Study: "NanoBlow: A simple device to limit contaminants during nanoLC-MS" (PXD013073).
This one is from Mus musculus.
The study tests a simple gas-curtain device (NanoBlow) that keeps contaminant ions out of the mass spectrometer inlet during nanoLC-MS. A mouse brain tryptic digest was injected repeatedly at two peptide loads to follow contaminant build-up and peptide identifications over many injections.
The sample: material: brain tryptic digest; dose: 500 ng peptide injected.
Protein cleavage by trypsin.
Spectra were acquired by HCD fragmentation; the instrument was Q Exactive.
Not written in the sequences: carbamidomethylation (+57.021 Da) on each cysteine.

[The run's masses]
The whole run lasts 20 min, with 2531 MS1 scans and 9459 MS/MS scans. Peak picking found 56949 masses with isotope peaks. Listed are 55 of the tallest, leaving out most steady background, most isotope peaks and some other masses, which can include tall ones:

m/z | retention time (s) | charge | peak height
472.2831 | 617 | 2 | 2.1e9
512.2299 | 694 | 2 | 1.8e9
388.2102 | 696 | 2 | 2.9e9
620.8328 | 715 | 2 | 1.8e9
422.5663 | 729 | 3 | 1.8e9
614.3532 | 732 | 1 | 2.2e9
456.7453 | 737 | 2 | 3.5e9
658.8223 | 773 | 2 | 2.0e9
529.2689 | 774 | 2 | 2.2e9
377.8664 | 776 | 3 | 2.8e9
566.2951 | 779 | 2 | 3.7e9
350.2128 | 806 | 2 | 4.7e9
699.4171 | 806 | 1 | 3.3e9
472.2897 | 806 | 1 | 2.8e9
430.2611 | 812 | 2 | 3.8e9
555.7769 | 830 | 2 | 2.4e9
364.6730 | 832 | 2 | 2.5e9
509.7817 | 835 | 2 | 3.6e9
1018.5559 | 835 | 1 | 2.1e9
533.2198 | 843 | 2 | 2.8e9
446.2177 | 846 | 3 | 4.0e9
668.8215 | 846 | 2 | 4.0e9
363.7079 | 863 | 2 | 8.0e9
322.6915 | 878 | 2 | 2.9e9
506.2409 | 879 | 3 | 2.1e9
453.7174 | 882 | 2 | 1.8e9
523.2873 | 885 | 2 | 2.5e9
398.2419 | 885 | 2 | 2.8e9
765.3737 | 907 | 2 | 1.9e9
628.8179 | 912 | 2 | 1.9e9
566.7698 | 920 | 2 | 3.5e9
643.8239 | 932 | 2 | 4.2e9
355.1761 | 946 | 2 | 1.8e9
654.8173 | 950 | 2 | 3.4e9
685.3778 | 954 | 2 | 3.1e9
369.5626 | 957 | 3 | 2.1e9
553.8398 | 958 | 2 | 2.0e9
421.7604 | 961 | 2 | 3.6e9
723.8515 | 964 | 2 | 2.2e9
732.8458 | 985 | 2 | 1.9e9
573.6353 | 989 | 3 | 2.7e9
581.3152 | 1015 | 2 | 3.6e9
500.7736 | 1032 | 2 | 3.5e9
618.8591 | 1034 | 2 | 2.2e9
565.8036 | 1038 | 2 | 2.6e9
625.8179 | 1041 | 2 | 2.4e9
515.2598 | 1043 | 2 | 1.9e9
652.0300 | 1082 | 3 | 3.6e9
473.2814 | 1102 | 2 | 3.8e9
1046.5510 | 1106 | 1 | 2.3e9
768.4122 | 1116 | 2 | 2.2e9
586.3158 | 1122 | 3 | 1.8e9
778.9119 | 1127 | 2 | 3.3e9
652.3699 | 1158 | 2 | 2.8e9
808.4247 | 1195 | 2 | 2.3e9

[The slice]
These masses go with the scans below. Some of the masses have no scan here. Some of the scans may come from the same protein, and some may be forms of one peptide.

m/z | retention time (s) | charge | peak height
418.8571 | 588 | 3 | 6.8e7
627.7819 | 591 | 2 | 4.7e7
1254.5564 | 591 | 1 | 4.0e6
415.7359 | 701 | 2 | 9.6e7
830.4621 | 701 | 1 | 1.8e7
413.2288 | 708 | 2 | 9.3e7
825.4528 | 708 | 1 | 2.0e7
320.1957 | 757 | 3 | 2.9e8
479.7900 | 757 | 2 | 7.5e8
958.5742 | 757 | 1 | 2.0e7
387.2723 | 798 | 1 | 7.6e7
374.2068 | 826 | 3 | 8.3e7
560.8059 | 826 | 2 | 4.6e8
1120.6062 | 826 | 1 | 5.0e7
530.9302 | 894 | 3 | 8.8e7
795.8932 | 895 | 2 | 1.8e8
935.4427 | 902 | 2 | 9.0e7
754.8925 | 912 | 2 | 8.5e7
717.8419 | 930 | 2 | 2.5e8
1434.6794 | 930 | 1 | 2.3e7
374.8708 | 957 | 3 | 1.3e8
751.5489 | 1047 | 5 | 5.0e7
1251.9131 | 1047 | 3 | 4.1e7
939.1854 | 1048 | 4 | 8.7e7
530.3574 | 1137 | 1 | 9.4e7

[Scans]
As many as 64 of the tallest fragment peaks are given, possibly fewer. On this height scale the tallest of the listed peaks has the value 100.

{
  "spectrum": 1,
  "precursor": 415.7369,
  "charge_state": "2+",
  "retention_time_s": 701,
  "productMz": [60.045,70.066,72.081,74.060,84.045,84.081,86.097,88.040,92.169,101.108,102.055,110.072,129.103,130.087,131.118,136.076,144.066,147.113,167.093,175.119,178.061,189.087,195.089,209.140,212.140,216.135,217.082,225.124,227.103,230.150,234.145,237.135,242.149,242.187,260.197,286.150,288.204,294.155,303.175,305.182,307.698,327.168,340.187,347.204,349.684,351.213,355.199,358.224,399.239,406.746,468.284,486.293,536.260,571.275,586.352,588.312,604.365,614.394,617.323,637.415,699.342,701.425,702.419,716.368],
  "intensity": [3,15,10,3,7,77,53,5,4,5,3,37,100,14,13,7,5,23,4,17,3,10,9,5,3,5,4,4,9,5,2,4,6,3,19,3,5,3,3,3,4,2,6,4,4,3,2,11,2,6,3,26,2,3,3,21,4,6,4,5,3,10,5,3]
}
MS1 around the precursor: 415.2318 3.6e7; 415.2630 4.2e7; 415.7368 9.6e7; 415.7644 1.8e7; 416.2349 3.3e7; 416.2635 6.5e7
Fragment matches:
- y1, 147.113
- y2, 260.197
- y4, 486.293
- y5, 614.394
- y5++, 307.698
- y6++, 358.224
- b2, 217.082
- b5, 571.275
- y1-H2O, 129.103
- y1-NH3, 130.087
- y2-H2O, 242.187
- y4-H2O, 468.284
- b3-H2O, 327.168
- a1, 88.040
- a2, 189.087
- internal PEL, 340.187
- internal KPE, 355.199
- imm P, 70.066
- imm T, 74.060
- imm E-H2O, 84.045
- imm K-NH3, 84.081
- imm L/I, 86.097
- imm K, 101.108
- imm E, 102.055
Potential peptides:
1. DTKPELK, fairly high, 95%

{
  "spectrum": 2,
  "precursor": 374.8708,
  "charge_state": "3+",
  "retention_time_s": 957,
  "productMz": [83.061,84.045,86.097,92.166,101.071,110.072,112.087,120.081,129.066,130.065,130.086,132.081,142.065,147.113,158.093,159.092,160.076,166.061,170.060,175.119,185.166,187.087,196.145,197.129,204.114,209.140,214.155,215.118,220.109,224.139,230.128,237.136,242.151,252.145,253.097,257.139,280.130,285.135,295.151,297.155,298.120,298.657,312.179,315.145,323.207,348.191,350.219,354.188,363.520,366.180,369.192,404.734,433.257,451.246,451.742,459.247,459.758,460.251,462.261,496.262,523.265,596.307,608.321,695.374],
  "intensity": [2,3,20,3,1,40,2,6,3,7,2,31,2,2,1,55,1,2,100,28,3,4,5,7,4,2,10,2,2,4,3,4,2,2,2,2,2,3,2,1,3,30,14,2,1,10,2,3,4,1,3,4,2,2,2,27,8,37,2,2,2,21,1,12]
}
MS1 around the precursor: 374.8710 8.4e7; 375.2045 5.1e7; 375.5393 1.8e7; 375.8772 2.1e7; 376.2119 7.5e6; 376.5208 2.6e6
Fragment matches:
- y1, 175.119
- y2, 312.179
- y3, 459.247
- y3++, 230.128
- y4, 596.307
- y4++, 298.657
- y5, 695.374
- y5++, 348.191
- y6++, 404.734
- b2, 315.145
- y1-NH3, 158.093
- y2-NH3, 295.151
- y7-NH3++, 460.251
- b2-NH3, 298.120
- prec-NH3+++, 369.192
- internal VH-CO, 209.140
- internal QI-CO, 214.155
- internal VH, 237.136
- internal QI, 242.151
- internal HF-CO, 257.139
- internal HF, 285.135
- internal IVH, 350.219
- imm Q-NH3, 84.045
- imm L/I, 86.097
- imm Q, 101.071
- imm H, 110.072
- imm R-NH3, 112.087
- imm F, 120.081
- imm W, 159.092
Potential peptides:
1. WQIVHFHR, high, 99%

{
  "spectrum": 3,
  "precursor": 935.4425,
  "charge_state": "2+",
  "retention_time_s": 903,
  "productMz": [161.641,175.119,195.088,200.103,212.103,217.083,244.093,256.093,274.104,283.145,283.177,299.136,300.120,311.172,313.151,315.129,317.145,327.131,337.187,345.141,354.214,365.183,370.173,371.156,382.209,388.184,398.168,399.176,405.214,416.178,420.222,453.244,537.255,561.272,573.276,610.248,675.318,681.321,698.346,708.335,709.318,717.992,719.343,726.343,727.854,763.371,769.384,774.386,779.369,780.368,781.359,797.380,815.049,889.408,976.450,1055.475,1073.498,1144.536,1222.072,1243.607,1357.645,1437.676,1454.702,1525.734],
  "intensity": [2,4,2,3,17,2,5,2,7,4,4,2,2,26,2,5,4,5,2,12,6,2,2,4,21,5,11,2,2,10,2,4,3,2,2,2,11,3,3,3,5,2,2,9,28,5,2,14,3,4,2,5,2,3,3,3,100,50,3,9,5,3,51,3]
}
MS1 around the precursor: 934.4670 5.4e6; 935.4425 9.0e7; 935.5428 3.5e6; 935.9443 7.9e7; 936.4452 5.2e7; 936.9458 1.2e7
Fragment matches:
- y1, 175.119
- y6, 561.272
- y8, 675.318
- y9, 774.386
- y10, 889.408
- y11, 976.450
- y12, 1073.498
- y12++, 537.255
- y13, 1144.536
- y14, 1243.607
- y15, 1357.645
- y16, 1454.702
- y16++, 727.854
- y17, 1525.734
- y17++, 763.371
- b2, 217.083
- b3, 274.104
- b4, 345.141
- b5, 416.178
- b8, 726.343
- b9, 797.380
- y16-NH3, 1437.676
- y16-NH3++, 719.343
- b3-H2O, 256.093
- b4-H2O, 327.131
- b5-H2O, 398.168
- b7-NH3, 610.248
- b8-H2O, 708.335
- b8-NH3, 709.318
- b9-H2O, 779.369
- a4, 317.145
- a5, 388.184
- a8, 698.346
- a9, 769.384
- internal GAA, 200.103
- internal PN, 212.103
- internal DGA, 244.093
- internal PSD, 300.120
- internal PNV, 311.172
- internal DGAA, 315.129
- internal APSD, 371.156
- internal APNV, 382.209
Potential peptides:
1. TDGAAPNVAPSDVGGGGGTNR, high, 99%

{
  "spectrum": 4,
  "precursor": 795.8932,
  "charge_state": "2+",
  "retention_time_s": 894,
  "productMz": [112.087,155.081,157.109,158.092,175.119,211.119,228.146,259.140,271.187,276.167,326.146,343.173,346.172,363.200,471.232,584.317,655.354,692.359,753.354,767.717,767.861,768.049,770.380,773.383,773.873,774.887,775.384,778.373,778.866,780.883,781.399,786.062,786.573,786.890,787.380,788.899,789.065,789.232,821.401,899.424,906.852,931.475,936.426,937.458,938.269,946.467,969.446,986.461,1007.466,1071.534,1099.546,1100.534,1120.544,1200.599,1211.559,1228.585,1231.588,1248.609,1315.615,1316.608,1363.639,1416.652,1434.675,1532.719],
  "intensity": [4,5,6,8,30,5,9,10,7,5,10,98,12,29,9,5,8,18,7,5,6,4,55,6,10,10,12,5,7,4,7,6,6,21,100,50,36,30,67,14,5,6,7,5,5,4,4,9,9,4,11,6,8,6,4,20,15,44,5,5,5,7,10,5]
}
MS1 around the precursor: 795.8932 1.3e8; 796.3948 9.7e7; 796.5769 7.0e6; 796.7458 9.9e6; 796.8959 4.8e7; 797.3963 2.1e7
Fragment matches:
- y1, 175.119
- y2, 276.167
- y3, 363.200
- y6, 692.359
- y7, 821.401
- y8, 936.426
- y9, 1007.466
- y10, 1120.544
- y11, 1248.609
- y12, 1363.639
- y13, 1434.675
- b2, 228.146
- b3, 343.173
- b4, 471.232
- b5, 584.317
- b6, 655.354
- b7, 770.380
- b8, 899.424
- b9, 986.461
- b10, 1099.546
- b11, 1228.585
- b12, 1315.615
- b13, 1416.652
- y1-H2O, 157.109
- y1-NH3, 158.092
- y2-NH3, 259.140
- y3-NH3, 346.172
- y11-NH3, 1231.588
- b2-NH3, 211.119
- b3-NH3, 326.146
- b7-NH3, 753.354
- b11-NH3, 1211.559
- prec-H2O++, 786.890
- prec-NH3++, 787.380
- imm R-NH3, 112.087
- b12 M+1, 1316.608
Potential peptides:
1. RADQLADESLESTR, high, 99%

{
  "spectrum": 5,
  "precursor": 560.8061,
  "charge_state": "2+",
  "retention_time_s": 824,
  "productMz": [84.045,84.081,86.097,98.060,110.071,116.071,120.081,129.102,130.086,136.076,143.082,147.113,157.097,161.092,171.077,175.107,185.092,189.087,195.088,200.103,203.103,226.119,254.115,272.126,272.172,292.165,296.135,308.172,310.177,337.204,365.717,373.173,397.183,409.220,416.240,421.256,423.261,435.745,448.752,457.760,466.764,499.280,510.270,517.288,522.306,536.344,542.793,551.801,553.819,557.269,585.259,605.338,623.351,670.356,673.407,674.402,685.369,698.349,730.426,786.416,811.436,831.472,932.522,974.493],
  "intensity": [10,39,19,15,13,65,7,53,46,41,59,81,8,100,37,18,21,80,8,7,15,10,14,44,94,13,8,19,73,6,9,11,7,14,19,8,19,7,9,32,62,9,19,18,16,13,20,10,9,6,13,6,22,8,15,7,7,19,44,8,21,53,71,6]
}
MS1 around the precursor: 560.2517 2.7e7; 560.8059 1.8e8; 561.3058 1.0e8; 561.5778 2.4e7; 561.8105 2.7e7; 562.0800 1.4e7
Fragment matches:
- y1, 147.113
- y2, 310.177
- y3, 423.261
- y4, 536.344
- y5, 673.407
- y5++, 337.204
- y6, 730.426
- y6++, 365.717
- y7, 831.472
- y7++, 416.240
- y8, 932.522
- y8++, 466.764
- y9++, 517.288
- b2, 189.087
- b6, 585.259
- b7, 698.349
- b8, 811.436
- b9, 974.493
- y1-H2O, 129.102
- y1-NH3, 130.086
- y2-H2O, 292.165
- y8-H2O++, 457.760
- b2-H2O, 171.077
- b3-H2O, 272.126
- b4-H2O, 373.173
- a2, 161.092
- a6, 557.269
- a7, 670.356
- prec-H2O++, 551.801
- internal TT-CO, 175.107
- internal TT-H2O, 185.092
- internal GH, 195.088
- internal TT, 203.103
- internal TGH, 296.135
- internal GHL, 308.172
- internal TTGH, 397.183
- internal TGHL, 409.220
- internal GHLI, 421.256
- imm K-NH3, 84.081
- imm L/I, 86.097
- imm H, 110.071
- imm Y, 136.076
Potential peptides:
1. STTTGHLIYK, high, 99%

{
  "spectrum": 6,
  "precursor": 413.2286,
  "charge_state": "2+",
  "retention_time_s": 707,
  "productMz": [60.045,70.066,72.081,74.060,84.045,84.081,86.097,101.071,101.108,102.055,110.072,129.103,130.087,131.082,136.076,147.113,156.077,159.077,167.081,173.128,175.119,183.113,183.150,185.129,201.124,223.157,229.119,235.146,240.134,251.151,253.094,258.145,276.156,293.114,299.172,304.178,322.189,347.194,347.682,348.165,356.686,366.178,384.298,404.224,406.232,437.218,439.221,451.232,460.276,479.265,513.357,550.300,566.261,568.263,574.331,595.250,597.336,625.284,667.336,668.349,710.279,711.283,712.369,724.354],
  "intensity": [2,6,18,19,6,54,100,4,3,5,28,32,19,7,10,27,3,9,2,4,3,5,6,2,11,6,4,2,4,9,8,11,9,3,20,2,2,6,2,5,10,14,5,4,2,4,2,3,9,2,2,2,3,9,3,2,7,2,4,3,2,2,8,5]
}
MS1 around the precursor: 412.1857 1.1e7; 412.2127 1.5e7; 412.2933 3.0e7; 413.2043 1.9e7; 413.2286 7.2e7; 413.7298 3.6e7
Fragment matches:
- y1, 147.113
- y2, 276.156
- y3, 347.194
- y4, 460.276
- y5, 597.336
- y5++, 299.172
- y6, 712.369
- y6++, 356.686
- b2, 229.119
- b3, 366.178
- b4, 479.265
- b4++, 240.134
- b5, 550.300
- y1-H2O, 129.103
- y1-NH3, 130.087
- y2-H2O, 258.145
- y6-H2O++, 347.682
- b3-H2O, 348.165
- a2, 201.124
- prec-H2O++, 404.224
- internal LA, 185.129
- internal HL-CO, 223.157
- internal HL, 251.151
- internal DH, 253.094
- internal HLA, 322.189
- internal DHLA, 437.218
- internal HLAE, 451.232
- imm E-H2O, 84.045
- imm K-NH3, 84.081
- imm L/I, 86.097
- imm K, 101.108
- imm E, 102.055
- imm H, 110.072
Potential peptides:
1. LDHLAEK, high, 99%

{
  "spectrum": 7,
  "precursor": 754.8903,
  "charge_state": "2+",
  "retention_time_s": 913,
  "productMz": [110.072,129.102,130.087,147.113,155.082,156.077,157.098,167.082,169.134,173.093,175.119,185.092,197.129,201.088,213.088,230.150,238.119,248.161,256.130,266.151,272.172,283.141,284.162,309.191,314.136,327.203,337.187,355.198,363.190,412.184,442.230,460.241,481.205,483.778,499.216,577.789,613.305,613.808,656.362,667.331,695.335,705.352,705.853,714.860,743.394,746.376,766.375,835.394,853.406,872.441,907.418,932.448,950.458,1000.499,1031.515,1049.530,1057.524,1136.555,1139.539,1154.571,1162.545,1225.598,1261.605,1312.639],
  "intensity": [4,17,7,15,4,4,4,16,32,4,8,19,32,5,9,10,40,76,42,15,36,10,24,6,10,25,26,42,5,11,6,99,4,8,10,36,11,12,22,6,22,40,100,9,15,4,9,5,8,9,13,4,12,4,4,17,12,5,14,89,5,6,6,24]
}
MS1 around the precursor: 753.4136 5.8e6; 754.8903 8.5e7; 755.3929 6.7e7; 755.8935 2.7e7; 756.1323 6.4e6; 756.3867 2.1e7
Fragment matches:
- y1, 147.113
- y2, 248.161
- y3, 363.190
- y4, 460.241
- y6, 656.362
- y7, 743.394
- y8, 872.441
- y9, 1000.499
- y10, 1057.524
- y11, 1154.571
- y11++, 577.789
- y12, 1225.598
- y12++, 613.305
- y13, 1312.639
- y14++, 705.352
- b2, 197.129
- b3, 284.162
- b4, 355.198
- b8, 766.375
- b9, 853.406
- b10, 950.458
- b11, 1049.530
- b13, 1261.605
- y1-H2O, 129.102
- y1-NH3, 130.087
- y2-H2O, 230.150
- y4-H2O, 442.230
- y11-H2O, 1136.555
- b3-H2O, 266.151
- b4-H2O, 337.187
- b9-H2O, 835.394
- b10-H2O, 932.448
- b11-H2O, 1031.515
- a2, 169.134
- a4, 327.203
- prec-NH3++, 746.376
- internal PG, 155.082
- internal PS-CO, 157.098
- internal PS-H2O, 167.082
- internal PS, 185.092
- internal PD, 213.088
- internal PSA-H2O, 238.119
- internal PSA, 256.130
- internal PGQ, 283.141
- internal ESP, 314.136
- internal PGQE, 412.184
- internal PGQES, 499.216
- y12++ M+1, 613.808
Potential peptides:
1. VPSAPGQESPVPDTK, high, 99%

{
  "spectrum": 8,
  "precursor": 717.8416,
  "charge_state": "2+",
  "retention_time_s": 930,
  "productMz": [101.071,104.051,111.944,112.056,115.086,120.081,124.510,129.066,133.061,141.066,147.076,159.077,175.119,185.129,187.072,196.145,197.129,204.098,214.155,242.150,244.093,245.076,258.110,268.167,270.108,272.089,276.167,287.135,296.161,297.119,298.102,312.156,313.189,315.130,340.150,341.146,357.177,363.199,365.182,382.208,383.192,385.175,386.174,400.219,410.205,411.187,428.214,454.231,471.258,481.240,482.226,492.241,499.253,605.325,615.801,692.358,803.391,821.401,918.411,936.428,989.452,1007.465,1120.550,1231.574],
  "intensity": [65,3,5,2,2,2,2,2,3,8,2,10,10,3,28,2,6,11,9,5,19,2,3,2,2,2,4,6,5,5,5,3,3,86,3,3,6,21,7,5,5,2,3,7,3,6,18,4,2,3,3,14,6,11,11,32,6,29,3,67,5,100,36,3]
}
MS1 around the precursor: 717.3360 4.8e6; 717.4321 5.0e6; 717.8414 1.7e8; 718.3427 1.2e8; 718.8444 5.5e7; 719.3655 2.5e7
Relative to scan 4, the neutral mass is about 156.10 Da lighter. Recurring here: that scan's y1, y2, y3, y6, y7, y8, y9 and y10. Shifted by that mass: that scan's b3 to 187.072 (b2 here), b4 to 315.130 (b3 here), b5 to 428.214 (b4 here), b6 to 499.253 (b5 here).
Fragment matches:
- y1, 175.119
- y2, 276.167
- y3, 363.199
- y4, 492.241
- y5, 605.325
- y6, 692.358
- y7, 821.401
- y8, 936.428
- y9, 1007.465
- y10, 1120.550
- b2, 187.072
- b3, 315.130
- b4, 428.214
- b5, 499.253
- y7-H2O, 803.391
- y8-H2O, 918.411
- y9-H2O, 989.452
- y11-NH3, 1231.574
- y11-H2O++, 615.801
- b3-H2O, 297.119
- b3-NH3, 298.102
- b4-H2O, 410.205
- b4-NH3, 411.187
- b5-H2O, 481.240
- b5-NH3, 482.226
- a2, 159.077
- a3, 287.135
- a4, 400.219
- a5, 471.258
- internal LA, 185.129
- internal QL-CO, 214.155
- internal QL, 242.150
- internal DQ, 244.093
- internal DE, 245.076
- internal QLA, 313.189
- internal DQL, 357.177
- imm Q, 101.071
Potential peptides:
1. ADQLADESLESTR, high, 99%

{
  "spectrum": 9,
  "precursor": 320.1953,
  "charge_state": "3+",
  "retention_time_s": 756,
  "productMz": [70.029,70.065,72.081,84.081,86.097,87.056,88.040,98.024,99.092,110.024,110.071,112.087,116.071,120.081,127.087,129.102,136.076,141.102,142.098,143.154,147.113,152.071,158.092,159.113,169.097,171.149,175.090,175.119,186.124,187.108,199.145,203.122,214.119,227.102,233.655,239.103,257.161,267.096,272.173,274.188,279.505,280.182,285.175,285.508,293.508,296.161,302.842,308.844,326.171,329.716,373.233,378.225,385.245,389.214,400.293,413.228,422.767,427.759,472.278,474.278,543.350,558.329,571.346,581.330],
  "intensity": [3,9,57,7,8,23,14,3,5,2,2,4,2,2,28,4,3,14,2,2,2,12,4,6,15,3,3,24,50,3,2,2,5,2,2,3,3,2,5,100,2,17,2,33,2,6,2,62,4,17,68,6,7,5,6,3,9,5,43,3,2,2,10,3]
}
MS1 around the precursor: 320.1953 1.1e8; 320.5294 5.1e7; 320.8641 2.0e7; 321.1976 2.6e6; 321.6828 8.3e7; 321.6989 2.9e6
Fragment matches:
- y1, 175.119
- y2, 274.188
- y3, 389.214
- y4++, 280.182
- y5++, 329.716
- y6++, 373.233
- y7++, 422.767
- b2, 214.119
- y1-NH3, 158.092
- y2-NH3, 257.161
- a1, 87.056
- a2, 186.124
- internal VS-CO, 159.113
- internal VS-H2O, 169.097
- internal VS, 187.108
- internal VK[+42.0470]D, 385.245
- internal SVK[+42.0470]D, 472.278
- imm V, 72.081
- imm D, 88.040
- imm R-NH3, 112.087
Potential peptides:
1. NVSVK[+42.0470]DVR, fairly high, 90%

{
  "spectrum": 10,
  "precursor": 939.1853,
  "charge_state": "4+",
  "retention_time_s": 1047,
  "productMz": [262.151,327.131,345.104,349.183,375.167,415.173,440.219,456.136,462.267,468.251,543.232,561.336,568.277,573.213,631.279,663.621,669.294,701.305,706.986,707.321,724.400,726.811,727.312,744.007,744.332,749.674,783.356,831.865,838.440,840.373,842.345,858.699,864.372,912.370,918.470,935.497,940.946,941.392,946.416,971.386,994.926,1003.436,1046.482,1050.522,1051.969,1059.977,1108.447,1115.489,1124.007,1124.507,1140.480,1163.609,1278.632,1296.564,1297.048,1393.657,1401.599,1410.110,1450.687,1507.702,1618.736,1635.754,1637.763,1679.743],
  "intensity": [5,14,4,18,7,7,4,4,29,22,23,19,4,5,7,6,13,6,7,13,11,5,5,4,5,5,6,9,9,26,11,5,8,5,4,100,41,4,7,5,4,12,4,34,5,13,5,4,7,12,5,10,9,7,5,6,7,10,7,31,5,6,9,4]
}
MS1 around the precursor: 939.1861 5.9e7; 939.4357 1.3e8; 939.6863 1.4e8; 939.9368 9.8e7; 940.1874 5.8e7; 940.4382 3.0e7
Fragment matches:
- y2, 262.151
- y3, 349.183
- y4, 462.267
- y5, 561.336
- y6, 724.400
- y7, 838.440
- y8, 935.497
- y8++, 468.251
- y9, 1050.522
- y10, 1163.609
- y11, 1278.632
- y12, 1393.657
- y13, 1450.687
- y14, 1507.702
- y15, 1635.754
- b4, 415.173
- b5, 543.232
- b7, 727.312
- b8, 842.345
- b9, 971.386
- b10, 1108.447
- b12++, 669.294
- b13++, 726.811
- b14++, 783.356
- b15, 1679.743
- b15++, 840.373
- b17++, 946.416
- b17+++, 631.279
- b18++, 1003.436
- b19++, 1059.977
- b19+++, 706.986
- b20++, 1124.007
- b20+++, 749.674
- b24+++, 864.372
- b26++, 1410.110
- y8-NH3, 918.470
- y15-NH3, 1618.736
- b15-NH3++, 831.865
- b18-NH3++, 994.926
- b20-NH3++, 1115.489
- b26-NH3++, 1401.599
- internal NPD, 327.131
- internal GGDD, 345.104
- internal PNY, 375.167
- internal PDNLQ, 568.277
- b19+++ M+1, 707.321
- b20++ M+1, 1124.507
Potential peptides:
1. HGGYQPSDEHKTDLNPDNLQGGDDLDPNYVLSSR, high, 99%

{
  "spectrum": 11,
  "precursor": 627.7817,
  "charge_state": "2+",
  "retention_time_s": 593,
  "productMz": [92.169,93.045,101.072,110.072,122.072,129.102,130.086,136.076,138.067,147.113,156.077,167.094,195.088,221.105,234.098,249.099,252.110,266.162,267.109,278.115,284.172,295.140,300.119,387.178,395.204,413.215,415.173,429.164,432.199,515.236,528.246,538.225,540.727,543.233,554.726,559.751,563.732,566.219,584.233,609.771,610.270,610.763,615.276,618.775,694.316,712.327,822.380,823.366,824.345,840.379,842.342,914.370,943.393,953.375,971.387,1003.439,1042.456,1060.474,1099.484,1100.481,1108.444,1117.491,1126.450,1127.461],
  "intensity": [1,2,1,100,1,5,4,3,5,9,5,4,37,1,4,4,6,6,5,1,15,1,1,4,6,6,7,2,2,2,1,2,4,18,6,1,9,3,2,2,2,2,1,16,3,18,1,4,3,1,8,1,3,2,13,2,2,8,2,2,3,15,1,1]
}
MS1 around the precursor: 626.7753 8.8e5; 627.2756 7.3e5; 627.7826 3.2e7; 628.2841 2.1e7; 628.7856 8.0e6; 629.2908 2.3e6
Against scan 10, the neutral mass is about 2499.16 Da lighter. Recurring here: scan 10's b4, b5, b8, b9 and b10.
Fragment matches:
- y1, 147.113
- y2, 284.172
- y3, 413.215
- y4, 528.246
- y5, 615.276
- y6, 712.327
- y7, 840.379
- y9, 1060.474
- y10, 1117.491
- b2, 195.088
- b3, 252.110
- b4, 415.173
- b5, 543.233
- b8, 842.342
- b9, 971.387
- b10, 1108.444
- b10++, 554.726
- y1-H2O, 129.102
- y1-NH3, 130.086
- y2-H2O, 266.162
- y3-H2O, 395.204
- y6-H2O, 694.316
- y7-H2O, 822.380
- y7-NH3, 823.366
- y9-H2O, 1042.456
- y10-H2O, 1099.484
- b3-H2O, 234.098
- b9-H2O, 953.375
- a2, 167.094
- a4, 387.178
- a5, 515.236
- a9, 943.393
- prec-H2O++, 618.775
- internal EH-H2O, 249.099
- internal EH, 267.109
- internal GGY, 278.115
- internal PSD, 300.119
- internal PSDE, 429.164
- internal PSDEH, 566.219
- imm Q, 101.072
- imm H, 110.072
- imm Y, 136.076
Potential peptides:
1. HGGYQPSDEHK, high, 99%

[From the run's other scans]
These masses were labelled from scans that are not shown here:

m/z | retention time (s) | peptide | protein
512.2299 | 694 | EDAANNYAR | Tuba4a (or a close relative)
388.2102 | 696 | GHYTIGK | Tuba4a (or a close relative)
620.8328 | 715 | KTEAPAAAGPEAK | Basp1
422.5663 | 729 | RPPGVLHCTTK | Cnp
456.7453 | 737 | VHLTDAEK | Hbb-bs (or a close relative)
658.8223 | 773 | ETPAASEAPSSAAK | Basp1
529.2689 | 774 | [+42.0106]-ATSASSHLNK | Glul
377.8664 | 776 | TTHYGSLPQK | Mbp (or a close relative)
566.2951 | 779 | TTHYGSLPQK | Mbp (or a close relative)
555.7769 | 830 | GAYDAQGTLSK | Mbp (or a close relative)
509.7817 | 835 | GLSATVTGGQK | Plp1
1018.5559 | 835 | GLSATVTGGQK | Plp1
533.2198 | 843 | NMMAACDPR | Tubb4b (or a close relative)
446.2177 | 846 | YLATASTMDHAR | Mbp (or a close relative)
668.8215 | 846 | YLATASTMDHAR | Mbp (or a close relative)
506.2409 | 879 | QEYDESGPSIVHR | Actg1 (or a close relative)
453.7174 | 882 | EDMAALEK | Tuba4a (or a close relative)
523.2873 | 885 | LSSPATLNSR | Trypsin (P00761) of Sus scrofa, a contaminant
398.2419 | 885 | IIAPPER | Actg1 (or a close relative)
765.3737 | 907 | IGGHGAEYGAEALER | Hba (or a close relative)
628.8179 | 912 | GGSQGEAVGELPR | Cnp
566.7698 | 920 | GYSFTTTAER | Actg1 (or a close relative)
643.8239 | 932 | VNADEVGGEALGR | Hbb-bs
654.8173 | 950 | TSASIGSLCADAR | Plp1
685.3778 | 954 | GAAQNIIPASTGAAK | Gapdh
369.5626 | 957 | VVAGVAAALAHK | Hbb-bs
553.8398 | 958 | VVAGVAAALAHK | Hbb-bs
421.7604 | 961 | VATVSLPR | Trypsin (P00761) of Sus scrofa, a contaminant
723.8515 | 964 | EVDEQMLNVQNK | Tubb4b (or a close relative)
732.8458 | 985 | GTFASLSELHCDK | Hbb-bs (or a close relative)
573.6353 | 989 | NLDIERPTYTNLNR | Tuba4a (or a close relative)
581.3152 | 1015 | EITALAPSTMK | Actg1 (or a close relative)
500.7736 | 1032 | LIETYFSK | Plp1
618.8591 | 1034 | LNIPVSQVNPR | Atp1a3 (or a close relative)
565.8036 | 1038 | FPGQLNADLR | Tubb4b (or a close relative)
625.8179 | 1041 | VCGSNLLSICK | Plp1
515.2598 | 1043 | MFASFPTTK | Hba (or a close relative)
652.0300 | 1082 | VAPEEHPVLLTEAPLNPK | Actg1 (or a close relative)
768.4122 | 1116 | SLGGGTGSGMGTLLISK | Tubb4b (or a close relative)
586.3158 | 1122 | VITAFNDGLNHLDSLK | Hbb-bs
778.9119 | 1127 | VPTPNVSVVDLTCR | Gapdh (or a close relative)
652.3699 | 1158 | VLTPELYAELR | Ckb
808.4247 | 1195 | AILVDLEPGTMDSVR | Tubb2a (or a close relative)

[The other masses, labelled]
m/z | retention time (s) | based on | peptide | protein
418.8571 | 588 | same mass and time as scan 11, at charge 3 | HGGYQPSDEHK | Ckb
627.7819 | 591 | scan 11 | HGGYQPSDEHK | Ckb
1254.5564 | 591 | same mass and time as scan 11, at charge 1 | HGGYQPSDEHK | Ckb
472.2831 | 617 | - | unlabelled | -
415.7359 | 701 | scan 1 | DTKPELK | Map1a
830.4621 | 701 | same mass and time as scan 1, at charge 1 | DTKPELK | Map1a
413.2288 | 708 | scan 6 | LDHLAEK | Actn1 (or a close relative)
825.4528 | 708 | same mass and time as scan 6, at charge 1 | LDHLAEK | Actn1 (or a close relative)
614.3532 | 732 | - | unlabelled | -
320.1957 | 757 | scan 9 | NVSVK[+42.0470]DVR | Eef1a1
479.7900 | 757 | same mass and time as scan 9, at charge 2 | NVSVK[+42.0470]DVR | Eef1a1
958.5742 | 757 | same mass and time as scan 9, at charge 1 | NVSVK[+42.0470]DVR | Eef1a1
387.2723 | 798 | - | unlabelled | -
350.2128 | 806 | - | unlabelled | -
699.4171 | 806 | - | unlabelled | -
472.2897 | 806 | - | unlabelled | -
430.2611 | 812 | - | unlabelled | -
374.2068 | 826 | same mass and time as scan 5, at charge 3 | STTTGHLIYK | Eef1a1 (or a close relative)
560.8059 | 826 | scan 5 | STTTGHLIYK | Eef1a1 (or a close relative)
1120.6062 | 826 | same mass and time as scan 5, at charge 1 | STTTGHLIYK | Eef1a1 (or a close relative)
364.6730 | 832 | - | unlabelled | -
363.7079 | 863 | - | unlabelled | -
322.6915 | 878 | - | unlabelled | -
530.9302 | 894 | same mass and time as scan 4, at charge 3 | RADQLADESLESTR | Snap25
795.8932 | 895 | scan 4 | RADQLADESLESTR | Snap25
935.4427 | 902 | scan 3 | TDGAAPNVAPSDVGGGGGTNR | Cntn1
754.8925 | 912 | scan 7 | VPSAPGQESPVPDTK | Map1a
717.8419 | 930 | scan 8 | ADQLADESLESTR | Snap25
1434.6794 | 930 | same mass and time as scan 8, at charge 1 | ADQLADESLESTR | Snap25
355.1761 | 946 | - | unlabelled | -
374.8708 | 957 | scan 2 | WQIVHFHR | Camk2a
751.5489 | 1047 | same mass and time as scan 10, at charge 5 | HGGYQPSDEHKTDLNPDNLQGGDDLDPNYVLSSR | Ckb
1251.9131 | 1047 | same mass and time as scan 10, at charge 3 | HGGYQPSDEHKTDLNPDNLQGGDDLDPNYVLSSR | Ckb
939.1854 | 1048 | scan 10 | HGGYQPSDEHKTDLNPDNLQGGDDLDPNYVLSSR | Ckb
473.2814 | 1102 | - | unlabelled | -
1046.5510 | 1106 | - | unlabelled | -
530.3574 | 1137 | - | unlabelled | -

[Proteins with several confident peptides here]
- Scans 1 and 7: 2 peptides of Microtubule-associated protein 1A (Map1a, Q9QYR6). These scans cover residues 451-457 and 1781-1795 of its 2776 residues.
- Scans 4 and 8: 2 peptides of Synaptosomal-associated protein 25 (Snap25, P60879). These scans cover residues 17-30 of its 206 residues.
- Scans 5 and 9: 2 peptides of Elongation factor 1-alpha 1 (Eef1a1, P10126). These scans cover residues 21-30 and 314-321 of its 462 residues. 1 of the peptides could also come from a close relative.
- Scans 10 and 11: 2 peptides of Creatine kinase B-type (Ckb, Q04447). These scans cover residues 97-130 of its 381 residues.